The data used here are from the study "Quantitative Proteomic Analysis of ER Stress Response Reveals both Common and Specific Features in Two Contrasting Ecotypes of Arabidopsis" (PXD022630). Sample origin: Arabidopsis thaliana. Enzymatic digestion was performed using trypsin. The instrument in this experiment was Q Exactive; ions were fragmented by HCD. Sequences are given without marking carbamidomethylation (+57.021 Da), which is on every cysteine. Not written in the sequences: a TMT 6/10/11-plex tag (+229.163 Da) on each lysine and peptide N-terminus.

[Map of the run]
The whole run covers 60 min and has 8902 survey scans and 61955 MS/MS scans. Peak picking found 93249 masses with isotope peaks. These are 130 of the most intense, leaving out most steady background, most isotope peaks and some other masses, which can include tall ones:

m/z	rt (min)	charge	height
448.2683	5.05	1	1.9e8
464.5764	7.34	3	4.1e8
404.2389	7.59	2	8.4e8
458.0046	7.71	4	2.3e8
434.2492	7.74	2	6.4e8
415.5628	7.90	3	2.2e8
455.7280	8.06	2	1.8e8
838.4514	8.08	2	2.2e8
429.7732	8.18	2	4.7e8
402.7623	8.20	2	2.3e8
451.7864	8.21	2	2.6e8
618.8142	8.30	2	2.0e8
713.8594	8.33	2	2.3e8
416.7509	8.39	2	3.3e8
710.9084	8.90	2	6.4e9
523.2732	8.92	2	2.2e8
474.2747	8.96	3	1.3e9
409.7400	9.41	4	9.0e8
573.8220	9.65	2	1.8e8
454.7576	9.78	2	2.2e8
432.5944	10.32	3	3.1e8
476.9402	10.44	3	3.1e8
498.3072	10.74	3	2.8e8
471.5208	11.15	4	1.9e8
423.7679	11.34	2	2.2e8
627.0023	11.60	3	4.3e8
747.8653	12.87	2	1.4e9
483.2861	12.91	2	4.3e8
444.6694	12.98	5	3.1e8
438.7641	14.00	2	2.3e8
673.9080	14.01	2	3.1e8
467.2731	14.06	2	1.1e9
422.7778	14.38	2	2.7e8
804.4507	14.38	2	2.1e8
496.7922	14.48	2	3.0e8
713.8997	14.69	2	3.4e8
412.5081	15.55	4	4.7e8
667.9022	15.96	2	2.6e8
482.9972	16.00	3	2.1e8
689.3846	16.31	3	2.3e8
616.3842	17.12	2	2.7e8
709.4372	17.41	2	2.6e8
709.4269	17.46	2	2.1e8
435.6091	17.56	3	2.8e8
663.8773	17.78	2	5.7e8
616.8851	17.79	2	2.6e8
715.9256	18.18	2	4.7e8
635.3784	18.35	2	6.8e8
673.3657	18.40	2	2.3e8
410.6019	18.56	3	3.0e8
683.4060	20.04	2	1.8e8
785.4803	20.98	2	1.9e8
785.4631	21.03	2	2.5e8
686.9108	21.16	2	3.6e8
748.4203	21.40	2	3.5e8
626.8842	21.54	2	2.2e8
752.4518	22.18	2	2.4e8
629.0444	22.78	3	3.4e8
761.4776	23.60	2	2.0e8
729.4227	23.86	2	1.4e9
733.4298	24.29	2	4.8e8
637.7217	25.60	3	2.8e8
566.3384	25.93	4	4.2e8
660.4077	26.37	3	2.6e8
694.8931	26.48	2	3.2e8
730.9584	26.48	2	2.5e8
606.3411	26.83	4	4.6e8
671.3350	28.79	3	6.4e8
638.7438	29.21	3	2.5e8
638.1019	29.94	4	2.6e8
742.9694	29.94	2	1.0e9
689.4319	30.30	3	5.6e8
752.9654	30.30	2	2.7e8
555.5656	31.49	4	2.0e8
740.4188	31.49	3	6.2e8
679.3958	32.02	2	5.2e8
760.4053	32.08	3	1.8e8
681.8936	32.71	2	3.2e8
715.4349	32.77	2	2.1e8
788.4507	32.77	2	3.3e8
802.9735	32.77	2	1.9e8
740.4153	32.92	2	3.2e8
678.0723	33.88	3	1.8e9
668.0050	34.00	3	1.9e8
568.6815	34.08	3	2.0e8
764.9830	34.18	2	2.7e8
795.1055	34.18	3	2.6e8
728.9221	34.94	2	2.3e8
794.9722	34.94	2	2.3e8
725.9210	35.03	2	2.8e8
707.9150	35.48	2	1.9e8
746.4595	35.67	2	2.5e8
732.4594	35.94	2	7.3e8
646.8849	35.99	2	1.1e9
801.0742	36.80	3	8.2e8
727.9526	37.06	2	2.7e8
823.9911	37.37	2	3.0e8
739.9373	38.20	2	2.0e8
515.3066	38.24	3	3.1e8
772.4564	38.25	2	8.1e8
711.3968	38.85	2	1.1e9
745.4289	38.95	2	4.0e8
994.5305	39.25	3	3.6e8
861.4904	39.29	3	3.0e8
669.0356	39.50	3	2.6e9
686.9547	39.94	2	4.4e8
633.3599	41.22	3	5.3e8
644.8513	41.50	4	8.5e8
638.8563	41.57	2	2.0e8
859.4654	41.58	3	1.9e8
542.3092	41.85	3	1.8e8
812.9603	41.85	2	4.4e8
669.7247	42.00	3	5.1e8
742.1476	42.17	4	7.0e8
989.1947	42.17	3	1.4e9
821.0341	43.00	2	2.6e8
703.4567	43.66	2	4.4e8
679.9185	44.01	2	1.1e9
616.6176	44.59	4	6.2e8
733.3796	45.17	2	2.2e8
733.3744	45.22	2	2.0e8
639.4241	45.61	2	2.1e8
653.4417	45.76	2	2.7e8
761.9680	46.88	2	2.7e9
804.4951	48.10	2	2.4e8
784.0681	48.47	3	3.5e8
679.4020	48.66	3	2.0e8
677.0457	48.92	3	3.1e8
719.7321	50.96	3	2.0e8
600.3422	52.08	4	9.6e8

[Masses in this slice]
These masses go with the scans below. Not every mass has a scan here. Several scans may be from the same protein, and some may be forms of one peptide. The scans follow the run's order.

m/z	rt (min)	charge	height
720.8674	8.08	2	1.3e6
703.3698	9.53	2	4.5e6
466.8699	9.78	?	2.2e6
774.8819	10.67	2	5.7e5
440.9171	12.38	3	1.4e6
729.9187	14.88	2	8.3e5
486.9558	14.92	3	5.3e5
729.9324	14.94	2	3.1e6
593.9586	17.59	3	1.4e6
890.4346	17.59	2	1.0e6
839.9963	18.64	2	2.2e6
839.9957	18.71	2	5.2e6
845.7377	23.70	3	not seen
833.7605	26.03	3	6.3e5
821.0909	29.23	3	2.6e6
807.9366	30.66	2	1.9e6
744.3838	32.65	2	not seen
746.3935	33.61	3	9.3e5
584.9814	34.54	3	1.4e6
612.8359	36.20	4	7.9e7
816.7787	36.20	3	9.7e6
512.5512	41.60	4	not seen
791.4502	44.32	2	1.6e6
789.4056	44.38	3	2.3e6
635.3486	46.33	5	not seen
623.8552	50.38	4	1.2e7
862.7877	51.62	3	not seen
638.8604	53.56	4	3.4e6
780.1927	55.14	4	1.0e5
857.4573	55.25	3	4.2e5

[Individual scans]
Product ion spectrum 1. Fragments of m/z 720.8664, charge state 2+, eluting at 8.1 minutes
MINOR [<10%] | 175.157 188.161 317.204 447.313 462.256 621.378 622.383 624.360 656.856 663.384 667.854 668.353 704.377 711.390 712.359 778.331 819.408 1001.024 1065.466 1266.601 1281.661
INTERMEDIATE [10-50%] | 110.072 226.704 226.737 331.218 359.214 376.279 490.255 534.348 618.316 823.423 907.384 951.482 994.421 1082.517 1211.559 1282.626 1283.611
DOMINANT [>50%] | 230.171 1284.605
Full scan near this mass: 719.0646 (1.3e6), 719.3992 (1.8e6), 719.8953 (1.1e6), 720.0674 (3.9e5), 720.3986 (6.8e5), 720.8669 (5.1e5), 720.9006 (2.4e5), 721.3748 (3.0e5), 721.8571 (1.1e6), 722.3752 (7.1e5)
Putative peptide: EMQCESAK
Probability: 0.90
Matched peaks:
230.171	cleaved tag
331.218	a1+
359.214	b1+
376.279	y1+
447.313	y2+
462.256	a2+
490.255	b2+
534.348	y3+
618.316	b3+
663.384	y4+
712.359	precursor-NH3++
778.331	b4+
823.423	y5+
907.384	b5+
951.482	y6+
994.421	b6+
1065.466	b7+
1082.517	y7+

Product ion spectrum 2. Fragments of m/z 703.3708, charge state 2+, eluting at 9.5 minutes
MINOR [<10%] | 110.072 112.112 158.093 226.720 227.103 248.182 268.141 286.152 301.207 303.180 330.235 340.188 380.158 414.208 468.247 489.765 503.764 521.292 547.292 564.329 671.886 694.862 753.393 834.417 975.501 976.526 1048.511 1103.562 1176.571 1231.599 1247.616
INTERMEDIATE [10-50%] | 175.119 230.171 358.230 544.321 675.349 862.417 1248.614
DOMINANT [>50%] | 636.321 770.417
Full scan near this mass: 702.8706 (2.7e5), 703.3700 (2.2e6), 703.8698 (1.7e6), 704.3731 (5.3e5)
Putative peptide: QYDPELQQR
Probability: 0.99
Matched peaks:
158.093	y1-NH3+
175.119	y1+
227.103	internal PE
230.171	cleaved tag
286.152	y2-NH3+
303.180	y2+
330.235	a1+
340.188	internal PEL
358.230	b1+
414.208	y3-NH3+
468.247	internal PELQ
521.292	b2+
544.321	y4+
636.321	b3+
694.862	precursor-NH3++
753.393	y6-NH3+
770.417	y6+
834.417	a5+
862.417	b5+
975.501	b6+
1048.511	y8+
1103.562	b7+

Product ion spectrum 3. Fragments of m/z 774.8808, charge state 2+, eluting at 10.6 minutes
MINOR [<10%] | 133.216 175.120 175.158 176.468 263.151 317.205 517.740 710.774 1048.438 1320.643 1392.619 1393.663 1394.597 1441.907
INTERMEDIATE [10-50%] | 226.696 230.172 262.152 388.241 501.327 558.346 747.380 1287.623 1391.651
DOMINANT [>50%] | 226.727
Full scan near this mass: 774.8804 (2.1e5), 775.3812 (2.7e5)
Putative peptide: SALGYGSSGYDSR
Probability: 0.90
Matched peaks:
175.120	y1+
230.172	cleaved tag
262.152	y2+
263.151	y2+ isotope
317.205	b1+
388.241	b2+
501.327	b3+
558.346	b4+
1048.438	y10+
1287.623	b11+

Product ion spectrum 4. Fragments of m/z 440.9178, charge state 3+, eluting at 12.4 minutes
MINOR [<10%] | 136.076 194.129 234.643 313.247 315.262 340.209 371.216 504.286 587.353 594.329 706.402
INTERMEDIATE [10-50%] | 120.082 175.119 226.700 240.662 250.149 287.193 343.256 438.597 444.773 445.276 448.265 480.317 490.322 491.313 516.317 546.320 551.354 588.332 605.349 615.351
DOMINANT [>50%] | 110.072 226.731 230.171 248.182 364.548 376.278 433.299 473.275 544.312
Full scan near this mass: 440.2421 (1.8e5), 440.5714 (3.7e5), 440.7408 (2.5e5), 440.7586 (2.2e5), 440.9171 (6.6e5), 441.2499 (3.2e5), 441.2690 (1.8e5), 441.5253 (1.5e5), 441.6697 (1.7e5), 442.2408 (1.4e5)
Putative peptide: GWAATDNK
Probability: 0.95
Matched peaks:
230.171	cleaved tag
287.193	b1+
376.278	y1+
445.276	a2+
473.275	b2+
490.322	y2+
516.317	a3+
544.312	b3+
587.353	a4+
605.349	y3+
615.351	b4+
706.402	y4+

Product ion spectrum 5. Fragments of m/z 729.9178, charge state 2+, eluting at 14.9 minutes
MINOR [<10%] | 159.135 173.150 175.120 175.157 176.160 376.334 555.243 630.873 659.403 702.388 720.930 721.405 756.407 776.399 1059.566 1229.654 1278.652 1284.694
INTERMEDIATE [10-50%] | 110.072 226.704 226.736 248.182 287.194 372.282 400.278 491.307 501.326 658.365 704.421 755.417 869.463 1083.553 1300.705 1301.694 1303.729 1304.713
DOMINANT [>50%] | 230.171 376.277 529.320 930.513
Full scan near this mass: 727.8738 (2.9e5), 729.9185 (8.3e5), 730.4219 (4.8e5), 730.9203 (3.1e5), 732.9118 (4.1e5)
Putative peptide: GLEPENVDK
Probability: 0.99
Matched peaks:
230.171	cleaved tag
287.194	b1+
372.282	a2+
376.277	y1+
400.278	b2+
491.307	y2+
501.326	a3+
529.320	b3+
555.243	internal PENVD
704.421	y4+
721.405	precursor-NH3++
755.417	b5+
869.463	b6+
930.513	y6+
1059.566	y7+
1083.553	b8+

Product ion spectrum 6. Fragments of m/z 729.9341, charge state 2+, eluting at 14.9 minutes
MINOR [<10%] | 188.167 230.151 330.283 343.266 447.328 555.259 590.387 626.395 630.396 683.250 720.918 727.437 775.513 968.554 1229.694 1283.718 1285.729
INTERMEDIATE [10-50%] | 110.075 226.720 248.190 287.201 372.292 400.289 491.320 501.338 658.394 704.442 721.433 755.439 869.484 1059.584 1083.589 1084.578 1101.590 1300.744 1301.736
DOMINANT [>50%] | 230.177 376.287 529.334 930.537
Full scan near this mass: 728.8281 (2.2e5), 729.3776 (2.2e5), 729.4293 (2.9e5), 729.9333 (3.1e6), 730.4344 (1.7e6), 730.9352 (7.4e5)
The same precursor as scan 5 and at about the same time. Shared peaks include scan 5's b1+, b2+, y1+ and y7+.
Putative peptide: GLEPENVDK
Probability: 0.90
Matched peaks:
230.177	cleaved tag
287.201	b1+
372.292	a2+
376.287	y1+
400.289	b2+
491.320	y2+
501.338	a3+
529.334	b3+
555.259	internal PENVD
590.387	y3+
626.395	b4+
704.442	y4+
727.437	a5+
755.439	b5+
869.484	b6+
930.537	y6+
968.554	b7+
1059.584	y7+
1083.589	b8+
1084.578	b8+ isotope

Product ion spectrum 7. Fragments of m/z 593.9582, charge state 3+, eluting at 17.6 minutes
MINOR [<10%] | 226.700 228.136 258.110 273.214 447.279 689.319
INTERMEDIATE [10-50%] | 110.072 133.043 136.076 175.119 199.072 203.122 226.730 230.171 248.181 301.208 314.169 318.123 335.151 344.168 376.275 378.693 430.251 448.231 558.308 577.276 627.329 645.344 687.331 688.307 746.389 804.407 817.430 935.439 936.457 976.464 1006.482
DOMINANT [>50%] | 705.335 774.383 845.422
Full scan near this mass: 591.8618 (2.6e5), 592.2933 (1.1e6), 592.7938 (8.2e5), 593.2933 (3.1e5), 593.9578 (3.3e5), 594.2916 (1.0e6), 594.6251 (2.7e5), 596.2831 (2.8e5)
Putative peptide: AEQSEAMVQEICR
Probability: 0.90
Matched peaks:
133.043	imm. C(cam)
175.119	y1+
228.136	internal VQ
230.171	cleaved tag
258.110	internal EQ
273.214	a1+
301.208	b1+
318.123	y2-NH3+
335.151	y2+
344.168	y5-H2O++
430.251	b2+
448.231	y3+
558.308	b3+
577.276	y4+
627.329	b4-H2O+
645.344	b4+
687.331	y5-H2O+
688.307	y5-NH3+
689.319	y5-NH3+ isotope
705.335	y5+
746.389	a5+
774.383	b5+
804.407	y6+
817.430	a6+
845.422	b6+
935.439	y7+
936.457	y7+ isotope
976.464	b7+
1006.482	y8+

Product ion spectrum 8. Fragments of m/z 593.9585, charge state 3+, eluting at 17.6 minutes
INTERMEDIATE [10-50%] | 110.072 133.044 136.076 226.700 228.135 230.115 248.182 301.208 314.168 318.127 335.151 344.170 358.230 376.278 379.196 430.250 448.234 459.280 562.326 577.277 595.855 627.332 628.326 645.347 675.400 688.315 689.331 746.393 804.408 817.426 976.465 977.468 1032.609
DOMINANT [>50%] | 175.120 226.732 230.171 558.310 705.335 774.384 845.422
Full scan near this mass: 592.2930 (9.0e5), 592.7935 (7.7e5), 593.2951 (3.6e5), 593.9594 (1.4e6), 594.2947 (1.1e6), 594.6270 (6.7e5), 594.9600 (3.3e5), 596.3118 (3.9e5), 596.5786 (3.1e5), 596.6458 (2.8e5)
The same precursor as scan 7 and at about the same time. The peaks in common include that scan's b6+, b7+, y1+, y2+, y3+, y4+, y5+ and y6+.
Putative peptide: AEQSEAMVQEICR
Probability: 0.90
Matched peaks:
133.044	imm. C(cam)
175.120	y1+
228.135	internal VQ
230.171	cleaved tag
301.208	b1+
318.127	y2-NH3+
335.151	y2+
344.170	y5-H2O++
430.250	b2+
448.234	y3+
558.310	b3+
577.277	y4+
627.332	b4-H2O+
628.326	b4-H2O+ isotope
645.347	b4+
688.315	y5-NH3+
705.335	y5+
746.393	a5+
774.384	b5+
804.408	y6+
817.426	a6+
845.422	b6+
976.465	b7+
977.468	b7+ isotope

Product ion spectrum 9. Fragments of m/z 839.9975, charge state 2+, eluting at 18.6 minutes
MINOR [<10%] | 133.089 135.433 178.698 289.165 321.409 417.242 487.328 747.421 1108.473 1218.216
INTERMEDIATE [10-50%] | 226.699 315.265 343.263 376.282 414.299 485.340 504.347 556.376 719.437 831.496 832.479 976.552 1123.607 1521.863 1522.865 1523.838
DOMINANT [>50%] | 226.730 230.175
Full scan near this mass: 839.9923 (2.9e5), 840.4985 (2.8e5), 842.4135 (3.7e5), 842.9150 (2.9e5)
Putative peptide: LAAAYQEAQQK
Probability: 0.99
Matched peaks:
230.175	cleaved tag
315.265	a1+
343.263	b1+
376.282	y1+
414.299	b2+
485.340	b3+
487.328	y2-NH3+
504.347	y2+
556.376	b4+
719.437	b5+
831.496	precursor-NH3++
832.479	y5+
976.552	b7+
1123.607	y7+

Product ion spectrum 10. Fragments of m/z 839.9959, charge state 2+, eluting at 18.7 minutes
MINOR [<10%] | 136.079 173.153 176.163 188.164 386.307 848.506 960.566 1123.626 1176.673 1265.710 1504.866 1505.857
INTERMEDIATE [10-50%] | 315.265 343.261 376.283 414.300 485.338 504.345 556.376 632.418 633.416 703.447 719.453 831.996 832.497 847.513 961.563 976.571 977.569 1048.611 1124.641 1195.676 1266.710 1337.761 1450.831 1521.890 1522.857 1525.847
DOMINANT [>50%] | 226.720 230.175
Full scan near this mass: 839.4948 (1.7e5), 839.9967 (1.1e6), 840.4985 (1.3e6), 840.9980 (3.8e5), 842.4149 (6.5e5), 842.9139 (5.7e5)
Same precursor as scan 9 and at about the same time. The peaks in common include that scan's b3+, b4+, b5+, b7+, y1+, y2+, y5+ and y7+.
Putative peptide: LAAAYQEAQQK
Probability: 0.99
Matched peaks:
136.079	imm. Y
230.175	cleaved tag
315.265	a1+
343.261	b1+
376.283	y1+
386.307	a2+
414.300	b2+
485.338	b3+
504.345	y2+
556.376	b4+
632.418	y3+
703.447	y4+
719.453	b5+
832.497	y5+
847.513	b6+
848.506	b6+ isotope
960.566	y6+
976.571	b7+
1123.626	y7+
1176.673	y8-H2O+
1265.710	y9+

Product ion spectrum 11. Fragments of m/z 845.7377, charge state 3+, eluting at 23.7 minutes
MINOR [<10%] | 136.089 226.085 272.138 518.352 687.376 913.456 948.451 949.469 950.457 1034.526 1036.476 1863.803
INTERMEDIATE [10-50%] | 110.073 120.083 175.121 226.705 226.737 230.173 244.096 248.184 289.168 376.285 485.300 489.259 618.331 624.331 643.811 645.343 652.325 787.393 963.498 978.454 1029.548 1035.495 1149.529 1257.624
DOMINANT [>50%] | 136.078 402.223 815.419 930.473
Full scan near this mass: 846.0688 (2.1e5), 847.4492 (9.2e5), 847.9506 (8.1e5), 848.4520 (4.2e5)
Putative peptide: GN(+0.98)SYYYGNENNVDGLNELNR
Probability: 0.98
Matched peaks:
136.078	imm. Y
175.121	y1+
226.085	internal NE-H2O
230.173	cleaved tag
244.096	internal NE
272.138	y2-NH3+
289.168	y2+
402.223	b2+
489.259	b3+
624.331	a4+
645.343	y5+
652.325	b4+
787.393	a5+
815.419	b5+
913.456	y8-NH3+
930.473	y8+
950.457	a6+
978.454	b6+
1029.548	y9+
1035.495	b7+
1149.529	b8+
1257.624	y11+

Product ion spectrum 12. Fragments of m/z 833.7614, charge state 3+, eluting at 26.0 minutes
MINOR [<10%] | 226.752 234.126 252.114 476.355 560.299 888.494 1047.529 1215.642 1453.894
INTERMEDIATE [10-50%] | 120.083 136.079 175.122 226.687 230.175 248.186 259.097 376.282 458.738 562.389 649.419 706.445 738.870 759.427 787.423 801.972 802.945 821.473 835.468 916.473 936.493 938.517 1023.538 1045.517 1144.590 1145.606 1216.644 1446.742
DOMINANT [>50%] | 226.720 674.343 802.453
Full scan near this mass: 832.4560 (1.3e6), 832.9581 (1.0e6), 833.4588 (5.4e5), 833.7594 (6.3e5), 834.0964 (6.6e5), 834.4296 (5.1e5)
Putative peptide: NSENIEEVANFSDN(+0.98)GSSVK
Probability: 0.99
Matched peaks:
120.083	imm. F
230.175	cleaved tag
259.097	internal EE
376.282	y1+
560.299	b3+
562.389	y3+
649.419	y4+
674.343	b4+
706.445	y5+
759.427	a5+
787.423	b5+
821.473	y6+
916.473	b6+
936.493	y7+
1023.538	y8+
1045.517	b7+
1144.590	b8+
1145.606	b8+ isotope
1215.642	b9+
1216.644	b9+ isotope

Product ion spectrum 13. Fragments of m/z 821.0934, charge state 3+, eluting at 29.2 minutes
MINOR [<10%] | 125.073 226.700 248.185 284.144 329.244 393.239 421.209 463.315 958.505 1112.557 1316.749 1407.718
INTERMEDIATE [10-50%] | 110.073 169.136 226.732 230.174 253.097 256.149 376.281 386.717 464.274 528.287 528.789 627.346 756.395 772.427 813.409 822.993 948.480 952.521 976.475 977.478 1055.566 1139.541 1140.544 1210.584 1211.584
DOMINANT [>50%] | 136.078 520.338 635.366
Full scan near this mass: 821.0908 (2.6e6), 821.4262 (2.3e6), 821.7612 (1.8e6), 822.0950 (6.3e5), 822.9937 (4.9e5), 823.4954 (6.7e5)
Putative peptide: YAYEGYYAPVPWHDGSK
Probability: 0.99
Matched peaks:
110.073	imm. H
136.078	imm. Y
230.174	cleaved tag
253.097	internal HD
256.149	internal PW-CO
284.144	internal PW
376.281	y1+
386.717	y5++
393.239	b1+
421.209	internal PWH
463.315	y2+
464.274	b2+
520.338	y3+
528.287	y7++
528.789	y7++ isotope
627.346	b3+
635.366	y4+
756.395	b4+
772.427	y5+
813.409	b5+
948.480	a6+
958.505	y6+
976.475	b6+
977.478	b6+ isotope
1055.566	y7+
1139.541	b7+
1140.544	b7+ isotope
1210.584	b8+
1211.584	b8+ isotope

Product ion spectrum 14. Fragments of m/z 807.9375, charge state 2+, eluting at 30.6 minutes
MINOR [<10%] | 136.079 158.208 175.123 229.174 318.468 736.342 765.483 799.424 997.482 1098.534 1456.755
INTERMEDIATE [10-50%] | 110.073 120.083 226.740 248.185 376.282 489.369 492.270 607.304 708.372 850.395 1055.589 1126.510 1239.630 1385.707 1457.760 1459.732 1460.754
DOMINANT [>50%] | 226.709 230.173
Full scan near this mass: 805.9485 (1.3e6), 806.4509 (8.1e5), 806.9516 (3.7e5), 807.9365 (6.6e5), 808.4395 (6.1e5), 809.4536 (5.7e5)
Putative peptide: FDDENFELK
Probability: 0.99
Matched peaks:
120.083	imm. F
230.173	cleaved tag
376.282	y1+
489.369	y2+
492.270	b2+
607.304	b3+
736.342	b4+
765.483	y4+
799.424	precursor-NH3++
850.395	b5+
1126.510	b7+

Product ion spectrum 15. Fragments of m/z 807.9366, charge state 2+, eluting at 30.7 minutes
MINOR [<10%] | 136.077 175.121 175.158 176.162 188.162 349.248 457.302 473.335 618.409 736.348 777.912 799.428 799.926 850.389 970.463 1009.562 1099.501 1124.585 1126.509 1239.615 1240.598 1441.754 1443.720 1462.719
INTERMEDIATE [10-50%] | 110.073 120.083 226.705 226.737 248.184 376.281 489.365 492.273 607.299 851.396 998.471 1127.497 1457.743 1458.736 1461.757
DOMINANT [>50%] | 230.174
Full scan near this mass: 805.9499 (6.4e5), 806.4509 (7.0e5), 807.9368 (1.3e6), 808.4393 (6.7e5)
The same precursor as scan 14 and at about the same time. Recurring here: that scan's b2+, b3+, b4+, b5+, b7+, y1+ and y2+.
Putative peptide: FDDENFELK
Probability: 0.99
Matched peaks:
120.083	imm. F
230.174	cleaved tag
349.248	a1+
376.281	y1+
489.365	y2+
492.273	b2+
607.299	b3+
618.409	y3+
736.348	b4+
799.428	precursor-NH3++
799.926	precursor-NH3++ isotope
850.389	b5+
1126.509	b7+

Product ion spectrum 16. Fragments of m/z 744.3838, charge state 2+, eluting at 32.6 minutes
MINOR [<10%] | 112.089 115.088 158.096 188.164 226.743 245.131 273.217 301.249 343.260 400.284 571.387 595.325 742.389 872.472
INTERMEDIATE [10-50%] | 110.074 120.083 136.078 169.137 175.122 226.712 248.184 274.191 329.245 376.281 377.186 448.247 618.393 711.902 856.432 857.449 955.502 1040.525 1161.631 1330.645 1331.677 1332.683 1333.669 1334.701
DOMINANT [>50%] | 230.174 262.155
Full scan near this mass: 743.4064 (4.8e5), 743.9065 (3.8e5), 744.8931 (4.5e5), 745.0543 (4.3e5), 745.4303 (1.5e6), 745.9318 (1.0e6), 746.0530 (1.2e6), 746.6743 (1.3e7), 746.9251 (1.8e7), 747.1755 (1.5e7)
Putative peptide: W(+31.99)FFNVVGDSR
Probability: 0.90
Matched peaks:
112.089	imm. R-NH3
120.083	imm. F
158.096	y1-NH3+
175.122	y1+
230.174	cleaved tag
245.131	y2-NH3+
262.155	y2+
377.186	y3+
448.247	b1+
595.325	b2+
742.389	b3+
856.432	b4+
857.449	b4+ isotope
955.502	b5+
1040.525	y9+

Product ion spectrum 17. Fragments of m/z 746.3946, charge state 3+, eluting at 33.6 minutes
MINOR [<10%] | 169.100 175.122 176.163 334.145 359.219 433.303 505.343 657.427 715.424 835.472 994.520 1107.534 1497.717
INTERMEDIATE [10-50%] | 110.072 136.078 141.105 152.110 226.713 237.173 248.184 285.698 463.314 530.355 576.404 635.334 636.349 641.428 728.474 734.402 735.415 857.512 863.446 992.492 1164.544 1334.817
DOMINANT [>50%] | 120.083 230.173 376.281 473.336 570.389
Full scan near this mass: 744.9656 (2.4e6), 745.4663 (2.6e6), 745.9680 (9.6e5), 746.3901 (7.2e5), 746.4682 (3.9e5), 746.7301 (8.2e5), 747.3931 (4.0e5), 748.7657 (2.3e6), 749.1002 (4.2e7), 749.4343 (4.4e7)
Putative peptide: EFEVEEDGFADVAPPK
Probability: 0.99
Matched peaks:
120.083	imm. F
141.105	internal AP-CO
169.100	internal AP
230.173	cleaved tag
237.173	y2++
285.698	y3++
334.145	internal FAD
359.219	b1+
376.281	y1+
473.336	y2+
570.389	y3+
635.334	b3+
636.349	b3+ isotope
641.428	y4+
734.402	b4+
735.415	b4+ isotope
863.446	b5+
992.492	b6+
1164.544	b8+

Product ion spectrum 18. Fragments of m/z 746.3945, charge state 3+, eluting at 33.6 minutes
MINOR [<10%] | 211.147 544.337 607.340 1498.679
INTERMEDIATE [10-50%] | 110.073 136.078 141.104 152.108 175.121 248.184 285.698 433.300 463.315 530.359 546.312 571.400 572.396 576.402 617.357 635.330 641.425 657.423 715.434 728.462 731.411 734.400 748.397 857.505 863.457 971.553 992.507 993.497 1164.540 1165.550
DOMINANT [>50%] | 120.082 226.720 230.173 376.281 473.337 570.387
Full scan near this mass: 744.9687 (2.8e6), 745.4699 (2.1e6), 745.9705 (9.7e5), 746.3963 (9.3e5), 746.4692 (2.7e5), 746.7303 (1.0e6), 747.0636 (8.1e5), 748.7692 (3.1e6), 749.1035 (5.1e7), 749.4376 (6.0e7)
Same precursor as scan 17 and at about the same time. Recurring here: scan 17's b5+, b6+, b8+, y1+, y2+, y3+, y3++ and y4+.
Putative peptide: EFEVEEDGFADVAPPK
Probability: 0.99
Matched peaks:
120.082	imm. F
230.173	cleaved tag
285.698	y3++
376.281	y1+
473.337	y2+
570.387	y3+
571.400	y3+ isotope
572.396	y3+ 2nd isotope
607.340	a3+
635.330	b3+
641.425	y4+
734.400	b4+
863.457	b5+
992.507	b6+
1164.540	b8+

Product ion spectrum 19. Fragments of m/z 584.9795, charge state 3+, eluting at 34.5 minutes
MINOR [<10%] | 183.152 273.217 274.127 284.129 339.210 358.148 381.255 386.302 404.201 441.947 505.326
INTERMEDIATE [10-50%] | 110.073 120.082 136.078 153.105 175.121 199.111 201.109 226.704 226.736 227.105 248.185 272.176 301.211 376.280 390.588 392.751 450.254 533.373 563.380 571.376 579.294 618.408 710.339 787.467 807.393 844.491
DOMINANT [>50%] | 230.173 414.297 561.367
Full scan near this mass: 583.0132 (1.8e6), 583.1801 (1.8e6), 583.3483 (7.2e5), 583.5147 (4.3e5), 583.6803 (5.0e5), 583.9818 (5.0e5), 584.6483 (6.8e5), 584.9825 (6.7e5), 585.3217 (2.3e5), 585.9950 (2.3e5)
Putative peptide: ALFPEGTPMEFQR picked at isotope +1
Probability: 0.99
Matched peaks:
120.082	imm. F
175.121	y1+
199.111	internal TP
227.105	internal PE
230.173	cleaved tag
273.217	a1+
284.129	internal PEG
301.211	b1+
358.148	internal PME
386.302	a2+
404.201	y6++
414.297	b2+
450.254	y3+
533.373	a3+
561.367	b3+
579.294	y4+
710.339	y5+
787.467	b5+
807.393	y6+
844.491	b6+

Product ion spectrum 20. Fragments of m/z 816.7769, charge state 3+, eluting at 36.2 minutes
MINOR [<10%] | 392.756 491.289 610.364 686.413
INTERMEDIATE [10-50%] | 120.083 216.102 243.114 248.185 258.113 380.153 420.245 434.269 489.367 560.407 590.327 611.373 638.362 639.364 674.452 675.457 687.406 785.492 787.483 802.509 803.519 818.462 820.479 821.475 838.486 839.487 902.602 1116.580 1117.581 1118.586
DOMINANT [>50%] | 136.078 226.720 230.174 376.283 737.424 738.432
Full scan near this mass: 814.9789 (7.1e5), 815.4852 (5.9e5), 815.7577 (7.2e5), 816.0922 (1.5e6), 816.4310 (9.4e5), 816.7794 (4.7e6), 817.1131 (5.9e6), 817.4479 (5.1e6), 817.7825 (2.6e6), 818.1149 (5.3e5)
Putative peptide: GFGFVTYDSSQEVQNAIK
Probability: 0.99
Matched peaks:
120.083	imm. F
136.078	imm. Y
216.102	internal SQ
230.174	cleaved tag
243.114	internal QN
258.113	internal QE
376.283	y1+
380.153	internal TYD
434.269	b2+
489.367	y2+
491.289	b3+
560.407	y3+
610.364	a4+
638.362	b4+
674.452	y4+
737.424	b5+
785.492	y5-NH3+
802.509	y5+
820.479	b6-H2O+
838.486	b6+
1116.580	b8+

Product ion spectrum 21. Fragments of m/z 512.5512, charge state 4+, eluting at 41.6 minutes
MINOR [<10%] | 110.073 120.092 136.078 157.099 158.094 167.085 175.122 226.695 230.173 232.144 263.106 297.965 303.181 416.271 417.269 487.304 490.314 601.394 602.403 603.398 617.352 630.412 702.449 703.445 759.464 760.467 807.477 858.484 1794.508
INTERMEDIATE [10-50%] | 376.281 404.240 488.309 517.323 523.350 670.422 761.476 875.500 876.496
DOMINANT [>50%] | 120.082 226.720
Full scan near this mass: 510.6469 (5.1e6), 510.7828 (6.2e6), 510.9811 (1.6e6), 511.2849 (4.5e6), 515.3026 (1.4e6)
Putative peptide: SSLLPSPTDLHFFK
Probability: 0.99
Matched peaks:
110.073	imm. H
120.082	imm. F
230.173	cleaved tag
376.281	y1+
404.240	b2+
517.323	b3+
523.350	y2+
617.352	y8++
630.412	b4+
670.422	y3+
807.477	y4+

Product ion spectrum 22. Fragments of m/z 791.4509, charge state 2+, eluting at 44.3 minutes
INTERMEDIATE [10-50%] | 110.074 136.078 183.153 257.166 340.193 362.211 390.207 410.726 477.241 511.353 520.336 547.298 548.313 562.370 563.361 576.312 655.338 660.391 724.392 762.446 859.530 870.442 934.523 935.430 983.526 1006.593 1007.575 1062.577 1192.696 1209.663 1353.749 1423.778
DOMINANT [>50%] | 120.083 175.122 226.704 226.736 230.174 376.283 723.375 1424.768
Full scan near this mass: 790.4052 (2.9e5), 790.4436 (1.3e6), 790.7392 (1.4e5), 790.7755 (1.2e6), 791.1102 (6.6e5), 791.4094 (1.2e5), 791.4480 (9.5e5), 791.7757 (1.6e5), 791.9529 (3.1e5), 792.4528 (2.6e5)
Putative peptide: CSVFPIEFVVR
Probability: 0.99
Matched peaks:
120.083	imm. F
175.122	y1+
230.174	cleaved tag
257.166	y2-NH3+
340.193	internal PIE
362.211	a1+
390.207	b1+
477.241	b2+
520.336	y4+
548.313	a3+
576.312	b3+
723.375	b4+
859.530	y7+
1006.593	y8+
1062.577	b7+
1192.696	y10+

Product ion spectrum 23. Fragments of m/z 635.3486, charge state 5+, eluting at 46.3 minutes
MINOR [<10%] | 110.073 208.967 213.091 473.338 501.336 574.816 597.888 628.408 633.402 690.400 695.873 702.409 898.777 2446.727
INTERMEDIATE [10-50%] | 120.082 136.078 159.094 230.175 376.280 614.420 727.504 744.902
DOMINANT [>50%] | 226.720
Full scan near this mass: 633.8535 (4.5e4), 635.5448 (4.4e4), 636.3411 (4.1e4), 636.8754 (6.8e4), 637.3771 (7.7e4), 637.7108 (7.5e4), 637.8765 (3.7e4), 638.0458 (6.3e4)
Putative peptide: no confident match

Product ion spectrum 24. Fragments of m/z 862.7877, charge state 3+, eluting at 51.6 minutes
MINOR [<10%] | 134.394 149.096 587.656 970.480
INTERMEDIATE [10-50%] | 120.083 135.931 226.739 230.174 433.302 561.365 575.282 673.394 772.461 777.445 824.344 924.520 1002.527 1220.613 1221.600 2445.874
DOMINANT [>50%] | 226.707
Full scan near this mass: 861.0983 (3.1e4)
Putative peptide: LSWGVDDM(+15.99)ALESLFSEQGK
Probability: 0.90
Matched peaks:
120.083	imm. F
230.174	cleaved tag
433.302	y2+
561.365	y3+
673.394	b4+
772.461	b5+
777.445	y5+
924.520	y6+
1002.527	b7+
1220.613	b9+
1221.600	b9+ isotope

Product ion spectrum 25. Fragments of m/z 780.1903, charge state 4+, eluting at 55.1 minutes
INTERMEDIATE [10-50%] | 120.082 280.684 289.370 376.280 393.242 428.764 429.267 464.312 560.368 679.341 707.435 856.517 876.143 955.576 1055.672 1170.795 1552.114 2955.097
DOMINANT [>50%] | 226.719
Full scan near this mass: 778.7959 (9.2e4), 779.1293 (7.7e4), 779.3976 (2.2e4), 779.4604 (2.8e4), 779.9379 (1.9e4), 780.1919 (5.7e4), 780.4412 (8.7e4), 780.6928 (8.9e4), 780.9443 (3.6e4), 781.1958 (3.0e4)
Putative peptide: ISQLNAVVLGESLASEENDLVFPSK
Probability: 0.60
Matched peaks:
120.082	imm. F
280.684	y3++
376.280	y1+
560.368	y3+
707.435	y4+
856.517	b6+
955.576	b7+

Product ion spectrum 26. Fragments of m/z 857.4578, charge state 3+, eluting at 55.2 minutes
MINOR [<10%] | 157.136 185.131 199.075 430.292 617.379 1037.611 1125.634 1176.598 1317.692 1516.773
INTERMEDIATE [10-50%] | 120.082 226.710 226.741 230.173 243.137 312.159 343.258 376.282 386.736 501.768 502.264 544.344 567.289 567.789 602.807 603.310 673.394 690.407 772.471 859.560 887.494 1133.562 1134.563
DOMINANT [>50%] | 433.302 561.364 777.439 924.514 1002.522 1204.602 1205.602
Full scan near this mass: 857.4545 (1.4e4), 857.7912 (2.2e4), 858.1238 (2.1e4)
Against scan 24, this peptide measures about 15.99 Da lighter. The peaks in common include scan 24's b4+, b5+, b7+, y2+, y3+, y5+ and y6+. Shifted by that mass: that scan's b9+ to 1204.602.
Putative peptide: LSWGVDDMALESLFSEQGK
Probability: 0.99
Matched peaks:
120.082	imm. F
157.136	internal AL-CO
185.131	internal AL
230.173	cleaved tag
243.137	internal LE
343.258	b1+
376.282	y1+
430.292	b2+
433.302	y2+
544.344	y3-NH3+
561.364	y3+
673.394	b4+
690.407	y4+
772.471	b5+
777.439	y5+
887.494	b6+
924.514	y6+
1002.522	b7+
1133.562	b8+
1134.563	b8+ isotope
1176.598	a9+
1204.602	b9+
1205.602	b9+ isotope
1317.692	b10+

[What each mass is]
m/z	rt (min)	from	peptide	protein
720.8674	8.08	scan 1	EMQCESAK	P-type Ca(2+) transporter (A0A654FKQ8)
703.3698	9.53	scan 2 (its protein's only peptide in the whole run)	QYDPELQQR	hypothetical protein (A0A7G2EEZ1) (rests on one peptide)
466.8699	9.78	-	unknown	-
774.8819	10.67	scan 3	SALGYGSSGYDSR	ECT2
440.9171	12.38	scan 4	GWAATDNK	ECT2
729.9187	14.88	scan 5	GLEPENVDK	PUR7
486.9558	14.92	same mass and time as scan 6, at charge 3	GLEPENVDK	PUR7
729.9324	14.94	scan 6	GLEPENVDK	PUR7
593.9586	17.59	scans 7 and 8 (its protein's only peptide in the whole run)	AEQSEAMVQEICR	VPS53 (rests on one peptide)
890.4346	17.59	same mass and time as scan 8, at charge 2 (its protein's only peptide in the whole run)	AEQSEAMVQEICR	VPS53 (rests on one peptide)
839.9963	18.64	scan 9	LAAAYQEAQQK	ECT2
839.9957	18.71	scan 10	LAAAYQEAQQK	ECT2
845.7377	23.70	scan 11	GN(+0.98)SYYYGNENNVDGLNELNR	ECT2
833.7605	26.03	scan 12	NSENIEEVANFSDN(+0.98)GSSVK	P-type Ca(2+) transporter (A0A654FKQ8)
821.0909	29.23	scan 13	YAYEGYYAPVPWHDGSK	ECT2
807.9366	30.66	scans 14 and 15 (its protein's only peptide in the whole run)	FDDENFELK	CYP40 (rests on one peptide)
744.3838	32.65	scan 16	W(+31.99)FFNVVGDSR	ACS
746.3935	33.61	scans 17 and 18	EFEVEEDGFADVAPPK	CP29B
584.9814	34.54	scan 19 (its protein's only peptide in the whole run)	ALFPEGTPMEFQR picked at isotope +1	VPS53 (rests on one peptide)
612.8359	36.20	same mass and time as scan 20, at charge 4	GFGFVTYDSSQEVQNAIK	CP29B
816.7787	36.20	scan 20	GFGFVTYDSSQEVQNAIK	CP29B
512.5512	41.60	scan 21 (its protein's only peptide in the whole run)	SSLLPSPTDLHFFK	NCBP (rests on one peptide)
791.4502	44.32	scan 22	CSVFPIEFVVR	PUR7
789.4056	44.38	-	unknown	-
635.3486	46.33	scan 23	unknown	-
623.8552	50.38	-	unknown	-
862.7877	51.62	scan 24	LSWGVDDM(+15.99)ALESLFSEQGK	CP29B
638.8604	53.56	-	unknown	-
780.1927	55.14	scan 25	ISQLNAVVLGESLASEENDLVFPSK (uncertain)	ACS, if the peptide is right
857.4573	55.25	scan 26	LSWGVDDMALESLFSEQGK	CP29B

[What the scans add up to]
- Scans 1 and 12: 2 peptides of P-type Ca(2+) transporter (AN1_LOCUS16864, A0A654FKQ8). These scans cover residues 131-138 and 471-489 of its 1056 residues.
- Scans 3, 4, 9, 10, 11 and 13: 5 peptides of YTH domain-containing protein ECT2 (ECT2, Q9LJE5). These scans cover residues 243-259, 333-345, 350-357, 364-383 and 474-484 of its 667 residues.
- Scans 5, 6 and 22: 2 peptides of Phosphoribosylaminoimidazole-succinocarboxamide synthase, chloroplastic (PUR7, P38025). These scans cover residues 182-192 and 330-338 of its 411 residues.
- Scans 7, 8 and 19: 2 peptides of Vacuolar protein sorting-associated protein 53 A (VPS53, Q0WQF4). These scans cover residues 80-92 and 711-723 of its 828 residues.
- Scans 17, 18, 20, 24 and 26: 3 peptides of RNA-binding protein CP29B, chloroplastic (CP29B, Q9ZUU4). These scans cover residues 68-83, 211-229 and 246-263 of its 289 residues.